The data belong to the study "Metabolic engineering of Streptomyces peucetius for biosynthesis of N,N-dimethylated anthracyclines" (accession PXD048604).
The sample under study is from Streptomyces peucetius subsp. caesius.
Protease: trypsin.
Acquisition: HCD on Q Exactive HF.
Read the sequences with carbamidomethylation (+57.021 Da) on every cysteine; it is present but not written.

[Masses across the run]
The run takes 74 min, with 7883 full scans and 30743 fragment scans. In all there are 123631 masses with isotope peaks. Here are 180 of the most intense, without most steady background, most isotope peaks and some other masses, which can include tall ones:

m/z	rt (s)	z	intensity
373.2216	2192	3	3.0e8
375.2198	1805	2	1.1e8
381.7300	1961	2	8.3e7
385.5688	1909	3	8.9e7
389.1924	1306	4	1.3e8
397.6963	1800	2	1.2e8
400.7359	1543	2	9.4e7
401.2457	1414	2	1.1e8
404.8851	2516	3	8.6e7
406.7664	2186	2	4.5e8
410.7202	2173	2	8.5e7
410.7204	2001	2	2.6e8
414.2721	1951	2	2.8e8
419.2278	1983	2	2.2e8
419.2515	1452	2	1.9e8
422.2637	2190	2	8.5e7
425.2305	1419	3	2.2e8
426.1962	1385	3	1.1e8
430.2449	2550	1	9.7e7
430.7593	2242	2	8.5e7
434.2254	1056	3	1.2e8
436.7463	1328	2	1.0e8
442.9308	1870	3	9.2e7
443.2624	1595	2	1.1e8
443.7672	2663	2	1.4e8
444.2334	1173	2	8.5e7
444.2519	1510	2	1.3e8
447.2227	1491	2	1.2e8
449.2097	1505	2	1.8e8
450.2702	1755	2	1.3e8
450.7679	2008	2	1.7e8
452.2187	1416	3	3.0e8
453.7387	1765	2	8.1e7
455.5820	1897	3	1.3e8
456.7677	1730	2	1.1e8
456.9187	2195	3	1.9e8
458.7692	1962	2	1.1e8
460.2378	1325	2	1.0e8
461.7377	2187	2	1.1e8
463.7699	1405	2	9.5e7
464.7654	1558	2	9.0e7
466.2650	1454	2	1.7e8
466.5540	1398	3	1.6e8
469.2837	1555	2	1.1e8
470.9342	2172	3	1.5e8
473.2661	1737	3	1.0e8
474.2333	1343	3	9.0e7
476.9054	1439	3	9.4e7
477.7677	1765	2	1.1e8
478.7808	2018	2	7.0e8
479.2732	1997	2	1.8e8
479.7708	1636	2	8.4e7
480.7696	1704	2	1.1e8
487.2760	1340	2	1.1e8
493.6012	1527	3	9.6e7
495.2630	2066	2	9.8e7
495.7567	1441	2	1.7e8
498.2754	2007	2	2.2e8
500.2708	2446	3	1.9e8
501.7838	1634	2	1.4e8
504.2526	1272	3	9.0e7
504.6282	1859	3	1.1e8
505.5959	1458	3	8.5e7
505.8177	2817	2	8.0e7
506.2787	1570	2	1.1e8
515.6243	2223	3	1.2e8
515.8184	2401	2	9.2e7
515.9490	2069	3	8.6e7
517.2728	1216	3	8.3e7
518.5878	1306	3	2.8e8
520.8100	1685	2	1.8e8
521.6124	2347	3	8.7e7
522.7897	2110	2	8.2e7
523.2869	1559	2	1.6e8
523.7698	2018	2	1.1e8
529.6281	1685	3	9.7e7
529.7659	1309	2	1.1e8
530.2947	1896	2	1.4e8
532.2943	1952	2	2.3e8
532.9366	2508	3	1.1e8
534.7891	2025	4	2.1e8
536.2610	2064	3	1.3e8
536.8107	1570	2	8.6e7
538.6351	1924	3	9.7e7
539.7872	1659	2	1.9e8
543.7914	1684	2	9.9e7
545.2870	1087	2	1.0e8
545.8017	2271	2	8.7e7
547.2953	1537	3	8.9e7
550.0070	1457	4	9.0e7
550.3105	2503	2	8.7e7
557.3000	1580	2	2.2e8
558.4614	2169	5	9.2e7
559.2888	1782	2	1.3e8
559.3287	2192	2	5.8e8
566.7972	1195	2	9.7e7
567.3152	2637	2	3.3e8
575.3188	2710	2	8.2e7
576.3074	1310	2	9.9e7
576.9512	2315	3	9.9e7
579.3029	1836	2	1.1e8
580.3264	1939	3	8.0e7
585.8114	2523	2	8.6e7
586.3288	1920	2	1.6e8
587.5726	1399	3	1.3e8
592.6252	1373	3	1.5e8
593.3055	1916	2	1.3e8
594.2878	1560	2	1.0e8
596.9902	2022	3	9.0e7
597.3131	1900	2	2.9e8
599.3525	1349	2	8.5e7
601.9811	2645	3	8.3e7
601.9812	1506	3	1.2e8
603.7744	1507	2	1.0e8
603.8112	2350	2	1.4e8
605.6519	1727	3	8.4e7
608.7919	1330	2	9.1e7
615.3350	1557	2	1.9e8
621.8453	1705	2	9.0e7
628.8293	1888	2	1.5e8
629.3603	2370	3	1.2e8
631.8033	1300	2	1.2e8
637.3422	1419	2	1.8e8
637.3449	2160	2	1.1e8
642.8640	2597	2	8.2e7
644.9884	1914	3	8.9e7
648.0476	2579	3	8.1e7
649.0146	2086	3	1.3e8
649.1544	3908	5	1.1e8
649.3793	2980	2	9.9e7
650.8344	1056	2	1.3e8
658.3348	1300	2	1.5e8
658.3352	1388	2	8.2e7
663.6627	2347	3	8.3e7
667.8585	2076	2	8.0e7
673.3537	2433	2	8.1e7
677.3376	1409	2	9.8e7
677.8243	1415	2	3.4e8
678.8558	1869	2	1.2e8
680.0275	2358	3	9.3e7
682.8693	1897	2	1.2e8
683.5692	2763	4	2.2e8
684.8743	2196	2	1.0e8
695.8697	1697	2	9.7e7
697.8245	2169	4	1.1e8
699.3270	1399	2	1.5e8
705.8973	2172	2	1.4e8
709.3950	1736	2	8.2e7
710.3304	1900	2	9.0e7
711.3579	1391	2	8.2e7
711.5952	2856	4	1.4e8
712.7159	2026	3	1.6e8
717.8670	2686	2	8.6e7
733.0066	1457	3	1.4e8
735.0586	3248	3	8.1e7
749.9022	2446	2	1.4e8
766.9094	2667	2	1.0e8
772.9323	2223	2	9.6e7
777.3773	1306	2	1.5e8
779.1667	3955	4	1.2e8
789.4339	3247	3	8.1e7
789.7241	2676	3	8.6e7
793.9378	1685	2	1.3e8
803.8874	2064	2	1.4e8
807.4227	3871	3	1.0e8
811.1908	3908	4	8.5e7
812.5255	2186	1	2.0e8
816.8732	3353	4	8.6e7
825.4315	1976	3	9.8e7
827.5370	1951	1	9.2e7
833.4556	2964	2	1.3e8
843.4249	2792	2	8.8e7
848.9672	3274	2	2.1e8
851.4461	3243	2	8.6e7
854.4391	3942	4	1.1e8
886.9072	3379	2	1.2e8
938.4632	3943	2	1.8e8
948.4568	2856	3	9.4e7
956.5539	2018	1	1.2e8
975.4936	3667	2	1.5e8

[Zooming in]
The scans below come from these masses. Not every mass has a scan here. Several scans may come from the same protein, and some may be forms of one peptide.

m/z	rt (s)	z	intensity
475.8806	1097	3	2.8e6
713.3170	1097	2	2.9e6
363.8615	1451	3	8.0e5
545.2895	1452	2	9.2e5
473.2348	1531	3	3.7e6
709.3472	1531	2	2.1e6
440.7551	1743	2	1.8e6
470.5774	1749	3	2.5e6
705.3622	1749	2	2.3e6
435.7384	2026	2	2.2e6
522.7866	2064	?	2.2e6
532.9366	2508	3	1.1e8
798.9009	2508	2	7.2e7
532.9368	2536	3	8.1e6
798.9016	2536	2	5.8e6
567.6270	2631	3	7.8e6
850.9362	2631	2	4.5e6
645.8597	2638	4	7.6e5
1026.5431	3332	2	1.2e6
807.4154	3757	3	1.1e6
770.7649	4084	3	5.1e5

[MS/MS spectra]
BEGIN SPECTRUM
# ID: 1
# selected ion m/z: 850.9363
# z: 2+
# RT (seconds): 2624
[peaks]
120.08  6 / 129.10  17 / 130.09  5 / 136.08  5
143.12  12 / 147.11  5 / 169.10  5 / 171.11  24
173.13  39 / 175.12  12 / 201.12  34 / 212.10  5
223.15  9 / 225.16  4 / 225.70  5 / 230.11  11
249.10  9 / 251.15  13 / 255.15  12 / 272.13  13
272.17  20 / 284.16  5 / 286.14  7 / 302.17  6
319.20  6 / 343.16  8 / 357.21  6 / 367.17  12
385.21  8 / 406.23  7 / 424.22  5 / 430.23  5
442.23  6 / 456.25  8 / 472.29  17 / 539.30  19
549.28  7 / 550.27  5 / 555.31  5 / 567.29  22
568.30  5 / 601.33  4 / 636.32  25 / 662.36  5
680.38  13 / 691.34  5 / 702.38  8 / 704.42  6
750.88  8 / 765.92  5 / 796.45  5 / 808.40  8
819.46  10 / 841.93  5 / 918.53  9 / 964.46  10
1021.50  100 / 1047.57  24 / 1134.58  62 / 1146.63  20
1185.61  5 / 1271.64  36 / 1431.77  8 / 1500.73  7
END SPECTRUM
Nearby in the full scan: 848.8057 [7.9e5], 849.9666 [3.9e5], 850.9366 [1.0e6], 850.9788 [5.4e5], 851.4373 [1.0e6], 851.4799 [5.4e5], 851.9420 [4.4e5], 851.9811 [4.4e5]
Match: TVTQHLGDFTESLPR, very high
Peak labels: Imm-F 120.08; internal LG-CO 143.12; internal LG 171.11; a(2) 173.13; y(1) 175.12; b(2) 201.12; internal TQ-H2O 212.10; internal HL-CO 223.15; internal TQ 230.11; internal HL 251.15; y(2)-NH3 255.15; y(2) 272.17; b(3)-H2O 284.16; internal LGD 286.14; b(3) 302.17; internal TQH 367.17; b(4) 430.23; y(4) 472.29; a(5) 539.30; b(5)-H2O 549.28; b(5) 567.29; y(5) 601.33; y(11)^2 636.32; b(6)-H2O 662.36; b(6) 680.38; y(12)-H2O^2 691.34; y(6) 702.38; y(13)^2 750.88; precursor-H2O^2 841.93; y(9) 1021.50; y(10) 1134.58; y(11) 1271.64

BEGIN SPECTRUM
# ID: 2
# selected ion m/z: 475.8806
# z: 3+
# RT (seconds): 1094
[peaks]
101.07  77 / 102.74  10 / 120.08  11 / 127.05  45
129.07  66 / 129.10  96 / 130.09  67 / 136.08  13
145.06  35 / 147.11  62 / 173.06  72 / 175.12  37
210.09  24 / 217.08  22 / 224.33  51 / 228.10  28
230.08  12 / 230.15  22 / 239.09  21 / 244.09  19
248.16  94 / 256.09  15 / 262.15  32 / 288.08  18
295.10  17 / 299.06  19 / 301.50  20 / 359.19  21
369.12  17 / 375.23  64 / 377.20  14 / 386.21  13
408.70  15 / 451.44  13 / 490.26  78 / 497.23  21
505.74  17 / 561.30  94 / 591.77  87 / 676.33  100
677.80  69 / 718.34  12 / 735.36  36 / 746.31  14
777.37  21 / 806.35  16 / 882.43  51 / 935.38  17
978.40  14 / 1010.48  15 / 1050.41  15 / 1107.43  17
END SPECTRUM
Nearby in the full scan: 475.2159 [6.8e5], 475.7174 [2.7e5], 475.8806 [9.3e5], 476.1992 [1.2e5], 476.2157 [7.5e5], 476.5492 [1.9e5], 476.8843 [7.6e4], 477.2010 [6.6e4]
Match: AGDGDQFSRDETK, very high
Source protein: LPXTG cell wall anchor domain-containing protein (OGH68_01680, A0ABY6I0D8)
Peak labels: a(2) 101.07; Imm-F 120.08; b(2) 129.07; y(1)-H2O 129.10; y(1)-NH3 130.09; internal GD-CO 145.06; y(1) 147.11; internal GD 173.06; internal GDG 230.08; y(2)-H2O 230.15; b(3) 244.09; y(2) 248.16; internal DGD 288.08; y(3)-H2O 359.19; y(3) 377.20; y(8)-NH3^2 497.23; y(8)^2 505.74; y(10)^2 591.77; y(12)^2 677.80; y(6)-NH3 718.34; y(6) 735.36; y(7) 882.43; y(8) 1010.48

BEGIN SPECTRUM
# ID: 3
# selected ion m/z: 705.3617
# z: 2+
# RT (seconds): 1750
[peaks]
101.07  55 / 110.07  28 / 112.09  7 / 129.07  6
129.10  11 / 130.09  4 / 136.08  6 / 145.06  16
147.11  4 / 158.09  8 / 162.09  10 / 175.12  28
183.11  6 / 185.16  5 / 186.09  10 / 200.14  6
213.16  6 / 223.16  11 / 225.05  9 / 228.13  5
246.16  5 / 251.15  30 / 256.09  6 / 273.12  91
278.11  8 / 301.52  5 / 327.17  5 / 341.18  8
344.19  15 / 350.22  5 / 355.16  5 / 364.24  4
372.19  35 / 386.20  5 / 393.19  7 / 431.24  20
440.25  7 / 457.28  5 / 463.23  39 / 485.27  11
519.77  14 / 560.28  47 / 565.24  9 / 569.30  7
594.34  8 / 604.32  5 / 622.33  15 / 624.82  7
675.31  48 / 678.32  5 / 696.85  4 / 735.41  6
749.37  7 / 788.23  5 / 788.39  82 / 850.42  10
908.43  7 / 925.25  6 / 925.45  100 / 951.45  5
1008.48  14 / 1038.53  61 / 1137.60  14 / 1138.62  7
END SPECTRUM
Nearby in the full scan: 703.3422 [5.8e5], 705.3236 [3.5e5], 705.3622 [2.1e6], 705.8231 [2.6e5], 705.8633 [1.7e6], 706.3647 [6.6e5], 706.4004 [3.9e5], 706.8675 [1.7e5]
Match: SGQVLHLDEANAR, very high
Peak labels: Imm-Q 101.07; Imm-H 110.07; Imm-R-NH3 112.09; b(2) 145.06; y(1)-NH3 158.09; y(1) 175.12; internal VL-CO 185.16; internal GQ 186.09; internal QV-CO 200.14; internal VL 213.16; internal LH-CO 223.16; internal QV 228.13; y(2) 246.16; internal LH 251.15; b(3)-NH3 256.09; b(3) 273.12; a(4) 344.19; internal VLH 350.22; b(4)-NH3 355.16; internal LHL 364.24; b(4) 372.19; y(4) 431.24; a(5) 457.28; y(8)^2 463.23; b(5) 485.27; y(9)^2 519.77; y(5) 560.28; y(10)^2 569.30; a(6) 594.34; b(6)-H2O 604.32; b(6) 622.33; y(11)-NH3^2 624.82; y(6) 675.31; b(7) 735.41; y(7) 788.39; y(8)-NH3 908.43; y(8) 925.45; y(9) 1038.53; y(10) 1137.60
Likely also present: TGDQGTTALGDMSR, charge 2, m/z 705.32; its peaks: y(3) 393.19; y(5) 565.24; y(6) 678.32; y(7) 749.37; y(9) 951.45; y(10) 1008.48

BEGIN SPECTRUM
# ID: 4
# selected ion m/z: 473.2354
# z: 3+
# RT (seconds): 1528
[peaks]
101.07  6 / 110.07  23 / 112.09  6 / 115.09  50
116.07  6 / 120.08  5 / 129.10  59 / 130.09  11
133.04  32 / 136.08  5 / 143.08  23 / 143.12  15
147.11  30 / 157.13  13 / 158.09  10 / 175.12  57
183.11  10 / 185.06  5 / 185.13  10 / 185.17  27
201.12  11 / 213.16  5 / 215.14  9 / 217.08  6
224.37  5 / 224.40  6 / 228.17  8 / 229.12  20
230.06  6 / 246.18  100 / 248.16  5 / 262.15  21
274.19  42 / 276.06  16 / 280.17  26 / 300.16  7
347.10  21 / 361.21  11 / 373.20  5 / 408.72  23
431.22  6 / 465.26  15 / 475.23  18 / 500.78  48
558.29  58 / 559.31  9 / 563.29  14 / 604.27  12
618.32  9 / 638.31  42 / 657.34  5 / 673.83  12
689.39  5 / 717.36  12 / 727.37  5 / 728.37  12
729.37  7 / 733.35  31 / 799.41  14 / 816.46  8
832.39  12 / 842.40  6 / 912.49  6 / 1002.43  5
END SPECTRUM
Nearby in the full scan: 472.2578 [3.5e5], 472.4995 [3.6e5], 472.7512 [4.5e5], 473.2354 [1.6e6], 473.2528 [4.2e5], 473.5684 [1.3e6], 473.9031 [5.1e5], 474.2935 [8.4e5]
Match: AACDALAADREVR, very high
Source protein: Enoyl-CoA hydratase-related protein (OGH68_23095, A0ABY6IAN0)
Peak labels: Imm-R-NH3 112.09; a(2) 115.09; Imm-C(cam) 133.04; b(2) 143.08; internal AL-CO 157.13; y(1)-NH3 158.09; y(1) 175.12; internal AL 185.13; internal EV-CO 201.12; internal EV 229.12; y(2) 274.19; internal CD 276.06; y(4)^2 280.17; internal DAL 300.16; internal ACD 347.10; y(6)^2 373.20; y(7)^2 408.72; y(8)^2 465.26; y(9)^2 500.78; y(10)^2 558.29; y(11)^2 638.31; y(5)-NH3 657.34; y(12)^2 673.83; y(6)-NH3 728.37; y(7)-NH3 799.41; y(8)-NH3 912.49

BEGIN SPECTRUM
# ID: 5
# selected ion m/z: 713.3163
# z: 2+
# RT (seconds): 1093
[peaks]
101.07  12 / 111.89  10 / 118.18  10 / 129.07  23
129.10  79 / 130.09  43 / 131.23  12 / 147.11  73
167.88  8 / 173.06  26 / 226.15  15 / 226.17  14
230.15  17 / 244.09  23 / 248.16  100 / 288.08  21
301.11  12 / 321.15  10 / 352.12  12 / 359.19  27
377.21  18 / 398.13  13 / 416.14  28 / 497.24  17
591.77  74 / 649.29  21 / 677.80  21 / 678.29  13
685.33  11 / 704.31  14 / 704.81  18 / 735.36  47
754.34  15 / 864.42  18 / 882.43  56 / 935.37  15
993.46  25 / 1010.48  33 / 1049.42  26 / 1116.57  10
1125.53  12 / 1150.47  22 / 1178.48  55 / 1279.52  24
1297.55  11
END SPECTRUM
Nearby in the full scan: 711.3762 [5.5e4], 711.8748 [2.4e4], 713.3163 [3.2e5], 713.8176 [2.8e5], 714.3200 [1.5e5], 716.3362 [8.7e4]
The same neutral mass as scan 2, at another charge and at about the same time. Shared peaks include scan 2's y(1), y(2), y(3), y(6), y(7), y(8), y(10)^2 and y(12)^2.
Match: AGDGDQFSRDETK, very high
Source protein: LPXTG cell wall anchor domain-containing protein (OGH68_01680, A0ABY6I0D8)
Peak labels: a(2) 101.07; b(2) 129.07; y(1)-H2O 129.10; y(1)-NH3 130.09; y(1) 147.11; internal GD 173.06; y(2)-H2O 230.15; b(3) 244.09; y(2) 248.16; internal DGD 288.08; b(4) 301.11; y(3)-H2O 359.19; y(3) 377.21; b(5)-H2O 398.13; b(5) 416.14; y(8)-NH3^2 497.24; y(10)^2 591.77; y(11)^2 649.29; y(12)^2 677.80; precursor-H2O^2 704.31; precursor-NH3^2 704.81; y(6) 735.36; y(7)-H2O 864.42; y(7) 882.43; y(8)-NH3 993.46; y(8) 1010.48; b(10) 1049.42; y(9) 1125.53; b(11) 1178.48; b(12) 1279.52; y(11) 1297.55

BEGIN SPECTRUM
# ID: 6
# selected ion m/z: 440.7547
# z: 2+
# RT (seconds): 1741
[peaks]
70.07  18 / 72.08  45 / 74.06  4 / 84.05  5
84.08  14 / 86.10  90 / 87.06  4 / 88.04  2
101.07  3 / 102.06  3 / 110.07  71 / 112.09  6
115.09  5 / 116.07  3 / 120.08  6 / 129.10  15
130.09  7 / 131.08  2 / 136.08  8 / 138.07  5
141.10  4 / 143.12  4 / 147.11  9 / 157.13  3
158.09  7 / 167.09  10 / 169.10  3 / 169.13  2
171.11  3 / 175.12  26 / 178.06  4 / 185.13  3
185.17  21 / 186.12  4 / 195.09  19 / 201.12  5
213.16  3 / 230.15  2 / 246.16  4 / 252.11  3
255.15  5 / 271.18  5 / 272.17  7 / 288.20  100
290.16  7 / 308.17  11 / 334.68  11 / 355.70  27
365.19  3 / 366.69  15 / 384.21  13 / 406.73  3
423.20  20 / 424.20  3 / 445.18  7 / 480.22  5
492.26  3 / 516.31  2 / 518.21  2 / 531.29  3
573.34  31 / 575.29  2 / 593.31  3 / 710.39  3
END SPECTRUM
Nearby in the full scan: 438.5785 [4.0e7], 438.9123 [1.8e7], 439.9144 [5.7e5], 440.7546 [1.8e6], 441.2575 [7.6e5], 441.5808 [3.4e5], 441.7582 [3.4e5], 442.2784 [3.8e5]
Match: LGHGLDLR, very high
Source protein: Enoyl-CoA hydratase-related protein (OGH68_23095, A0ABY6IAN0)
Peak labels: Imm-L/I 86.10; Imm-D 88.04; Imm-H 110.07; Imm-R-NH3 112.09; a(2) 143.12; y(1)-NH3 158.09; internal GH-CO 167.09; b(2) 171.11; y(1) 175.12; internal GH 195.09; internal GHG 252.11; y(2)-NH3 271.18; y(2) 288.20; b(3)-H2O 290.16; b(3) 308.17; y(6)^2 355.70; b(4) 365.19; y(7)^2 384.21; y(4) 516.31; y(5) 573.34; b(6) 593.31; y(6) 710.39

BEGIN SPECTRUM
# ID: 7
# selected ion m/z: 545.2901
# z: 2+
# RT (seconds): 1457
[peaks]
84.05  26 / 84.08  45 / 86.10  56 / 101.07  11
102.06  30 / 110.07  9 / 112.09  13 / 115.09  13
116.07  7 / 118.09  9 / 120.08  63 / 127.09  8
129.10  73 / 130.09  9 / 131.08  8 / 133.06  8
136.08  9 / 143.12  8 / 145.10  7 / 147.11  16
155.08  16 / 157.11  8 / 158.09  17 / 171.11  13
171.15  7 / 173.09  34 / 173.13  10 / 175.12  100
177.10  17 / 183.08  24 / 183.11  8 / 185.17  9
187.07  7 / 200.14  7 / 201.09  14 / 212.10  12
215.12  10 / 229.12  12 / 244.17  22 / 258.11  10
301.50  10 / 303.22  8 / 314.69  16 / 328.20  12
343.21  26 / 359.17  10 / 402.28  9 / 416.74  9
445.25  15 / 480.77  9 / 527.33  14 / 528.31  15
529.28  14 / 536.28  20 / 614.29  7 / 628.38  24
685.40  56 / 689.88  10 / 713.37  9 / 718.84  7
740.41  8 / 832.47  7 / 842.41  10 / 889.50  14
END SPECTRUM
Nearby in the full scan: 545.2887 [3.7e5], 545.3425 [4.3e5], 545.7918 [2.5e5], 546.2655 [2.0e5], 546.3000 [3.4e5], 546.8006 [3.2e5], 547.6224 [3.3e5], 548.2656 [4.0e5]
Match: EAGFGPEVKR, very high
Peak labels: Imm-E-H2O 84.05; Imm-K-NH3 84.08; a(1) 102.06; Imm-R-NH3 112.09; Imm-F 120.08; internal GP-CO 127.09; internal GP 155.08; y(1)-H2O 157.11; y(1)-NH3 158.09; a(2) 173.09; y(1) 175.12; b(2)-H2O 183.08; b(2) 201.09; internal EV 229.12; b(3) 258.11; y(2) 303.22; y(5)^2 314.69; y(6)^2 343.21; internal GFGP 359.17; y(3) 402.28; y(7)^2 416.74; y(8)^2 445.25; y(9)^2 480.77; precursor-H2O^2 536.28; y(5) 628.38; y(6) 685.40; y(7) 832.47; y(8) 889.50

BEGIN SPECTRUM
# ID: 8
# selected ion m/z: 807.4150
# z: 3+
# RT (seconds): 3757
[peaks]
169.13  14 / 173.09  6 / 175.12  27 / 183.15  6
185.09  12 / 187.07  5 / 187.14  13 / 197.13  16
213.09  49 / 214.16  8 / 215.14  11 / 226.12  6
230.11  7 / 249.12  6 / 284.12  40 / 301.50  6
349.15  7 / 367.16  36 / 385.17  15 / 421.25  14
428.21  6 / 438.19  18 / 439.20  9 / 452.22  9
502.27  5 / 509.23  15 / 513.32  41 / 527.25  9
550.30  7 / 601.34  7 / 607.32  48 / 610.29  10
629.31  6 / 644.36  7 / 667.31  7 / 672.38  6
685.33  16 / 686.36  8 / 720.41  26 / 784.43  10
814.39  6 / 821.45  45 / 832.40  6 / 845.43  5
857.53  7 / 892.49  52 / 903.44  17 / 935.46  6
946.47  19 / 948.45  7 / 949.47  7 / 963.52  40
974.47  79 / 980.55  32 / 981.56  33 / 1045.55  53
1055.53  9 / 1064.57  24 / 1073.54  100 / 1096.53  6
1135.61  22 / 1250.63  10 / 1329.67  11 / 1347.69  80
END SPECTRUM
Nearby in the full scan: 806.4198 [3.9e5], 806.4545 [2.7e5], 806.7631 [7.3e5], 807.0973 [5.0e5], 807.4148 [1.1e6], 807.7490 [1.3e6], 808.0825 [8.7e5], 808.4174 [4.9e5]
Match: EIGRNDFAAVPDATAATIGEFVR, very high
Peak labels: internal VP-CO 169.13; internal AT 173.09; y(1) 175.12; internal PD-CO 185.09; internal DA 187.07; internal VP 197.13; internal PD 213.09; a(2) 215.14; internal PDA 284.12; internal PDAT 385.17; y(3) 421.25; b(8)^2 452.22; internal PDATAA 527.25; y(4) 550.30; y(5) 607.32; b(6)-H2O 667.31; b(6) 685.33; y(6) 720.41; b(7)-H2O 814.39; y(7) 821.45; b(7) 832.40; y(8) 892.49; b(8) 903.44; a(9) 946.47; y(9) 963.52; b(9) 974.47; a(10) 1045.55; b(10)-H2O 1055.53; y(10) 1064.57; b(10) 1073.54; y(11) 1135.61; y(12) 1250.63; y(13)-H2O 1329.67; y(13) 1347.69

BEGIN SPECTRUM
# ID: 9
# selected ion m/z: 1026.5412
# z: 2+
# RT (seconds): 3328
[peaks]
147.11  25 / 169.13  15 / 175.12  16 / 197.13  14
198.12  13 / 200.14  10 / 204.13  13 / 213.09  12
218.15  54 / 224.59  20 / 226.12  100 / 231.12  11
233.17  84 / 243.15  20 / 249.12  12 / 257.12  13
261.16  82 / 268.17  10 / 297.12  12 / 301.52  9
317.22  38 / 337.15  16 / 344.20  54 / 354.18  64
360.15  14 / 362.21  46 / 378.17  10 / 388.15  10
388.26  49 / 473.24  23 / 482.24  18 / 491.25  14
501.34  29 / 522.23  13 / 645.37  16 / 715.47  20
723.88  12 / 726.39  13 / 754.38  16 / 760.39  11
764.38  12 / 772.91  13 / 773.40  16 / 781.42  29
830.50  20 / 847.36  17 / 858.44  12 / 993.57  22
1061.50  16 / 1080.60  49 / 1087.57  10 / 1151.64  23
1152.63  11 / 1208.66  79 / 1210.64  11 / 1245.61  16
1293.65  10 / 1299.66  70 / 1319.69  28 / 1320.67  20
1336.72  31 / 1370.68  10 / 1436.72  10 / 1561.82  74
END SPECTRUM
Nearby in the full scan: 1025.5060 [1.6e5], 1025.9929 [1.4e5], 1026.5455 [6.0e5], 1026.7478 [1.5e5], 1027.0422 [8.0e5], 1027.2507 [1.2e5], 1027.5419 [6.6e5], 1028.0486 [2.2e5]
Match: IFTEPQQGASYDTLLAVAK, very high
Peak labels: y(1) 147.11; internal PQ-CO 198.12; y(2)-H2O 200.14; y(2) 218.15; internal PQ 226.12; a(2) 233.17; internal FT 249.12; internal QQ 257.12; b(2) 261.16; y(3) 317.22; b(3)-H2O 344.20; internal PQQ 354.18; b(3) 362.21; internal FTE 378.17; y(4) 388.26; b(4)-H2O 473.24; internal PQQGA 482.24; b(4) 491.25; y(5) 501.34; y(7) 715.47; y(14)-H2O^2 723.88; y(15)-NH3^2 772.91; y(15)-NH3^2 iso1 773.40; y(15)^2 781.42; y(8) 830.50; y(9) 993.57; y(10) 1080.60; y(11) 1151.64; y(12) 1208.66; y(13)-NH3 1319.69; y(13) 1336.72; y(15) 1561.82

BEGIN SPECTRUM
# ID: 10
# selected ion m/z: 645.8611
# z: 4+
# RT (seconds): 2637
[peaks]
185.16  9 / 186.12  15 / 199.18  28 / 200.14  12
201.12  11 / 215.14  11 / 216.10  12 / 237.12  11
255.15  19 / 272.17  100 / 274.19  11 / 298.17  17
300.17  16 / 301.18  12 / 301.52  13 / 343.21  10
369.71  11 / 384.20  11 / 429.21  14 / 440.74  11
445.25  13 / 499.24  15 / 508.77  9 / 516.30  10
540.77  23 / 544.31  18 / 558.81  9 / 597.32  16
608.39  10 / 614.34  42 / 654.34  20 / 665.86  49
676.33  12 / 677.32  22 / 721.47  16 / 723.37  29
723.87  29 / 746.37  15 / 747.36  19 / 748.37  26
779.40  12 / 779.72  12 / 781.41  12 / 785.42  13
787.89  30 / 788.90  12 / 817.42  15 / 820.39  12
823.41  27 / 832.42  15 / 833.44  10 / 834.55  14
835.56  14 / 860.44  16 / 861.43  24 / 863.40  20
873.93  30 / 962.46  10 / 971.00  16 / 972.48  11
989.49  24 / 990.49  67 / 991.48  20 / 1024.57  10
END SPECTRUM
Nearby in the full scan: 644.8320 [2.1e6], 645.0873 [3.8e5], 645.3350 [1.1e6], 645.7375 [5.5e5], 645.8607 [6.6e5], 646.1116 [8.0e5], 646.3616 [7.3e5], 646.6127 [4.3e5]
Match: no reliable match

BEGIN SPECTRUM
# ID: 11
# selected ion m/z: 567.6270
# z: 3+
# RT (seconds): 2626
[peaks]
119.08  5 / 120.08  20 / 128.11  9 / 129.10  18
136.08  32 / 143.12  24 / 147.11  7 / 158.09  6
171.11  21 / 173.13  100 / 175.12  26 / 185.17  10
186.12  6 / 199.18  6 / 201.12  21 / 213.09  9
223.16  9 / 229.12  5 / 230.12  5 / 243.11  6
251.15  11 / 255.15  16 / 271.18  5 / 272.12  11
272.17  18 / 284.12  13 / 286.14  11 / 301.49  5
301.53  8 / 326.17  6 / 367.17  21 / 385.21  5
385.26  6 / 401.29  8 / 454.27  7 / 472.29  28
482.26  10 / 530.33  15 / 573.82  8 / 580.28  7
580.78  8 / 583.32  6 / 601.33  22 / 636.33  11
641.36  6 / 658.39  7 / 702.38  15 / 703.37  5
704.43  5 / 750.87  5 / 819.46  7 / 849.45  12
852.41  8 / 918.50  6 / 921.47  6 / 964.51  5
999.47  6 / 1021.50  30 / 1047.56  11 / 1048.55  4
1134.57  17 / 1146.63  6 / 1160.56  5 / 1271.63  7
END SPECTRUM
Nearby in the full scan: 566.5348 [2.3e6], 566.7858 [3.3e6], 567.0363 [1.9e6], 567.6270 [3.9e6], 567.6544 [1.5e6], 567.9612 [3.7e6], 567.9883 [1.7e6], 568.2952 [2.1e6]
The same neutral mass as scan 1, at another charge and at about the same time. Shared peaks include scan 1's y(4), y(5), y(6), y(9), y(10), y(11), y(11)^2 and y(13)^2.
Match: TVTQHLGDFTESLPR, very high
Peak labels: Imm-F 120.08; internal LG-CO 143.12; y(1)-NH3 158.09; internal LG 171.11; a(2) 173.13; y(1) 175.12; b(2) 201.12; internal HL-CO 223.16; internal HL 251.15; y(2)-NH3 255.15; y(2) 272.17; internal LGD 286.14; internal TQH 367.17; y(3) 385.26; y(4) 472.29; y(5)-H2O 583.32; y(5) 601.33; y(11)^2 636.33; y(6) 702.38; y(13)^2 750.87; y(7) 849.45; b(8) 852.41; b(9) 999.47; y(9) 1021.50; y(10) 1134.57; y(11) 1271.63

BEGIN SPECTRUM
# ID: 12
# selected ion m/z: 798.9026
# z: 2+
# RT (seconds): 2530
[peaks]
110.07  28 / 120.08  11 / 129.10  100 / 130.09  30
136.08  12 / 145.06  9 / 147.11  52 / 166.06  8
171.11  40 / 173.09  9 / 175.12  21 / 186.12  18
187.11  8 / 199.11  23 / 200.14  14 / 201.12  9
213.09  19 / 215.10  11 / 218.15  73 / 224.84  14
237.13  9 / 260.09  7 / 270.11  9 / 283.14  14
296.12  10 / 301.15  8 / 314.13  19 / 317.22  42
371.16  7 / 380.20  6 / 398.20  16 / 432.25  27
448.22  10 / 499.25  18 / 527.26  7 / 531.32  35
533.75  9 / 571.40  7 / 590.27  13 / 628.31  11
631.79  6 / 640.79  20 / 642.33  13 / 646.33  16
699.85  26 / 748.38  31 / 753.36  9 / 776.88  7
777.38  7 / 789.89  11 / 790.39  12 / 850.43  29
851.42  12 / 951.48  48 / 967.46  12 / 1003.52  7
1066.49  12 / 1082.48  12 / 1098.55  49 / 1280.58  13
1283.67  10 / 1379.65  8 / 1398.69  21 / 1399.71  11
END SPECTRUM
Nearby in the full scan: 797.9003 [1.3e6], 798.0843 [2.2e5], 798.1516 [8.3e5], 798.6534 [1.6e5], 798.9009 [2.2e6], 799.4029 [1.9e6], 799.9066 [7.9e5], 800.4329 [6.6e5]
Match: TPDGKFTGFDVDVAK, very high
Peak labels: Imm-F 120.08; y(1)-H2O 129.10; y(1)-NH3 130.09; y(1) 147.11; a(2) 171.11; internal GK 186.12; internal DV-CO 187.11; b(2) 199.11; y(2)-H2O 200.14; y(2)-NH3 201.12; internal PD 213.09; internal DV 215.10; y(2) 218.15; internal PDG 270.11; b(3)-H2O 296.12; internal DGK 301.15; b(3) 314.13; y(3) 317.22; b(4) 371.16; internal PDGK 398.20; y(4) 432.25; internal DGKF 448.22; b(5) 499.25; y(5) 531.32; b(10)^2 533.75; b(6)-H2O 628.31; b(12)-H2O^2 631.79; b(12)^2 640.79; y(12)^2 642.33; y(13)^2 699.85; y(14)^2 748.38; precursor-H2O^2 789.89; precursor-NH3^2 790.39; y(8) 850.43; y(9) 951.48; b(10) 1066.49; y(10) 1098.55; b(12) 1280.58; y(12) 1283.67; b(13) 1379.65; y(13) 1398.69

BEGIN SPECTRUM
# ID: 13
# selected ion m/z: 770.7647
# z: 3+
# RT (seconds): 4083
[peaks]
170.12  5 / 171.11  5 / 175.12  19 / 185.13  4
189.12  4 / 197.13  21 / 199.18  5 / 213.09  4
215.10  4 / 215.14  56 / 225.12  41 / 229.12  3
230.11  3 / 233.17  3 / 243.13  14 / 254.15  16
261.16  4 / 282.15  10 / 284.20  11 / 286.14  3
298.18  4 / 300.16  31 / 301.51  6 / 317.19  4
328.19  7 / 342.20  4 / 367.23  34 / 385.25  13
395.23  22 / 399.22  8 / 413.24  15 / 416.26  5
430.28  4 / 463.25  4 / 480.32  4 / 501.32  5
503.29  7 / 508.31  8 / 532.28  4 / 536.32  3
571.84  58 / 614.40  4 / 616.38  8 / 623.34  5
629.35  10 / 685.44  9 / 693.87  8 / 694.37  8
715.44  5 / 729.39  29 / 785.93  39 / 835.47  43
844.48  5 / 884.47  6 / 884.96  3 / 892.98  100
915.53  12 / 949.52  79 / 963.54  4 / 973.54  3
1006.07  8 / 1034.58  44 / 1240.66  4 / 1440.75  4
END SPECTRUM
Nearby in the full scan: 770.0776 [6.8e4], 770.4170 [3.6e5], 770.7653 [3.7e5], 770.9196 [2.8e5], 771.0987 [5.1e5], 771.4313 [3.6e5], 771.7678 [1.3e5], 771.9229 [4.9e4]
Match: no peptide assigned

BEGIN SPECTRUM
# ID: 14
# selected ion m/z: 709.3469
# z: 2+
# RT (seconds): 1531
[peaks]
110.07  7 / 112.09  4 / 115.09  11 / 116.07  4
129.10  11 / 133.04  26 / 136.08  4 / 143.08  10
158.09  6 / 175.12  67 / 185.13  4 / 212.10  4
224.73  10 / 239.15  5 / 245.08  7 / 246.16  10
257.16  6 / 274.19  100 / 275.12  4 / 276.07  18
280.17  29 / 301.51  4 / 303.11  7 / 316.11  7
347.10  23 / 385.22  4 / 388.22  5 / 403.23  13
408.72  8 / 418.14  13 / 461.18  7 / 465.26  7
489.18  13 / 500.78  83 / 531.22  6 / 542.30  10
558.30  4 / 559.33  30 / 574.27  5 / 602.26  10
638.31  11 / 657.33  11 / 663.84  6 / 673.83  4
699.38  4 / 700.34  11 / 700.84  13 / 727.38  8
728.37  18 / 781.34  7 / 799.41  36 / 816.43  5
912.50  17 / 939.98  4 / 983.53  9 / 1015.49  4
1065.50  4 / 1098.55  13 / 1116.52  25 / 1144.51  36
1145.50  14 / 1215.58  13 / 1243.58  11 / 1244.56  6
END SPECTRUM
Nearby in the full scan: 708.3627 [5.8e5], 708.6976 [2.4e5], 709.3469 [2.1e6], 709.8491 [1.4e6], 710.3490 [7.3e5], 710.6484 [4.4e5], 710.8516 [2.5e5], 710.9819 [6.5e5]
The same neutral mass as scan 4, in a different charge state and at about the same time. Recurring here: scan 4's y(1), y(2), y(7)^2, y(8)^2, y(9)^2, y(10)^2, y(11)^2 and y(12)^2.
Match: AACDALAADREVR, very high
Source protein: Enoyl-CoA hydratase-related protein (OGH68_23095, A0ABY6IAN0)
Peak labels: Imm-R-NH3 112.09; a(2) 115.09; Imm-C(cam) 133.04; b(2) 143.08; y(1)-NH3 158.09; y(1) 175.12; internal AL 185.13; y(2)-NH3 257.16; y(2) 274.19; a(3) 275.12; internal CD 276.07; b(3) 303.11; internal ACD 347.10; y(3)-H2O 385.22; y(3) 403.23; y(7)^2 408.72; b(4) 418.14; a(5) 461.18; y(8)^2 465.26; b(5) 489.18; y(9)^2 500.78; y(4)-NH3 542.30; y(10)^2 558.30; y(4) 559.33; a(6) 574.27; b(6) 602.26; y(11)^2 638.31; y(5)-NH3 657.33; y(12)^2 673.83; precursor-H2O^2 700.34; precursor-NH3^2 700.84; y(6)-NH3 728.37; y(7)-NH3 799.41; y(7) 816.43; y(8)-NH3 912.50; y(9)-NH3 983.53; y(10)-NH3 1098.55; a(11) 1116.52; b(11) 1144.51; a(12) 1215.58; b(12) 1243.58

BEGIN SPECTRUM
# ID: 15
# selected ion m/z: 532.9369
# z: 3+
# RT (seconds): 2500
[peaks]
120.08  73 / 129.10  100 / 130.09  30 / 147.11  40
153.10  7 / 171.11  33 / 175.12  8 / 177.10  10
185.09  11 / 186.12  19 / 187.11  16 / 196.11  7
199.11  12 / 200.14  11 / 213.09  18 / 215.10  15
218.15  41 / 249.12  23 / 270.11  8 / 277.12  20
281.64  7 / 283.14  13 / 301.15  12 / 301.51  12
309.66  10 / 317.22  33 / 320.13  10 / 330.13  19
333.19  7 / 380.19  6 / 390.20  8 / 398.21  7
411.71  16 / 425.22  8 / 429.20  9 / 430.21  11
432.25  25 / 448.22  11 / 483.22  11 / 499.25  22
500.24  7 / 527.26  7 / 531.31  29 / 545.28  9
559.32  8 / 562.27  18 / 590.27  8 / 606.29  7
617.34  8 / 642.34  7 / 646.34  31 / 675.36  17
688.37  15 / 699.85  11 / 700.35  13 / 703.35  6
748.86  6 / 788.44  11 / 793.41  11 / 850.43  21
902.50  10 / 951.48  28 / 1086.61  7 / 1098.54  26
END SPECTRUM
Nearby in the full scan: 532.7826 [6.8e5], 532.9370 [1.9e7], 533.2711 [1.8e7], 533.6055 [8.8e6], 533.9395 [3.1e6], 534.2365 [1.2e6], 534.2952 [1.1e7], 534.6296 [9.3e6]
Same neutral mass as scan 12, in a different charge state. The peaks in common include that scan's y(3), y(4), y(5), y(8), y(9), y(10), y(12)^2 and y(13)^2.
Match: TPDGKFTGFDVDVAK, very high
Peak labels: Imm-F 120.08; y(1)-H2O 129.10; y(1)-NH3 130.09; y(1) 147.11; a(2) 171.11; internal PD-CO 185.09; internal GK 186.12; internal DV-CO 187.11; b(2) 199.11; y(2)-H2O 200.14; internal PD 213.09; internal DV 215.10; y(2) 218.15; internal FT 249.12; internal PDG 270.11; internal DGK 301.15; y(3) 317.22; internal GFD 320.13; internal DVD 330.13; internal GKF 333.19; internal PDGK 398.21; internal DVDV 429.20; y(4) 432.25; internal DGKF 448.22; b(5) 499.25; precursor-NH3^3 527.26; y(5) 531.31; internal PDGKF 545.28; y(12)^2 642.34; y(6) 646.34; y(13)^2 699.85; y(13)^2 iso1 700.35; y(7) 793.41; y(8) 850.43; y(9) 951.48; y(10) 1098.54

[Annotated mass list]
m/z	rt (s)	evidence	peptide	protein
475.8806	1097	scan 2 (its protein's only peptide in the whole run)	AGDGDQFSRDETK	LPXTG cell wall anchor domain-containing protein (A0ABY6I0D8) (rests on one peptide)
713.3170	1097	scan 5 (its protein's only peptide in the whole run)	AGDGDQFSRDETK	LPXTG cell wall anchor domain-containing protein (A0ABY6I0D8) (rests on one peptide)
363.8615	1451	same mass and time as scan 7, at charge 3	EAGFGPEVKR	-
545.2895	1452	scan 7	EAGFGPEVKR	-
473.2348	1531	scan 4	AACDALAADREVR	Enoyl-CoA hydratase-related protein (A0ABY6IAN0)
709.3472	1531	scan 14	AACDALAADREVR	Enoyl-CoA hydratase-related protein (A0ABY6IAN0)
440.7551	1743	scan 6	LGHGLDLR	Enoyl-CoA hydratase-related protein (A0ABY6IAN0)
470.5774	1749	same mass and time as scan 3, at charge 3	SGQVLHLDEANAR	-
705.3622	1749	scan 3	SGQVLHLDEANAR	-
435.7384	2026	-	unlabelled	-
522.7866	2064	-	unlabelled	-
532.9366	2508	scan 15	TPDGKFTGFDVDVAK	-
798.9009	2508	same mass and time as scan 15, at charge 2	TPDGKFTGFDVDVAK	-
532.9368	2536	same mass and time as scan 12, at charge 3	TPDGKFTGFDVDVAK	-
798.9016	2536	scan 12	TPDGKFTGFDVDVAK	-
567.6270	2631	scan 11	TVTQHLGDFTESLPR	-
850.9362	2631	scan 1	TVTQHLGDFTESLPR	-
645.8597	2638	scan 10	unlabelled	-
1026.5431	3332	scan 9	IFTEPQQGASYDTLLAVAK	-
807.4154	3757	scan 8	EIGRNDFAAVPDATAATIGEFVR	-
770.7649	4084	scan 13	unlabelled	-

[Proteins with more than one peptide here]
- Scans 4, 6 and 14: 2 peptides of Enoyl-CoA hydratase-related protein (OGH68_23095, A0ABY6IAN0). These scans cover residues 46-58 and 222-229 of its 266 residues.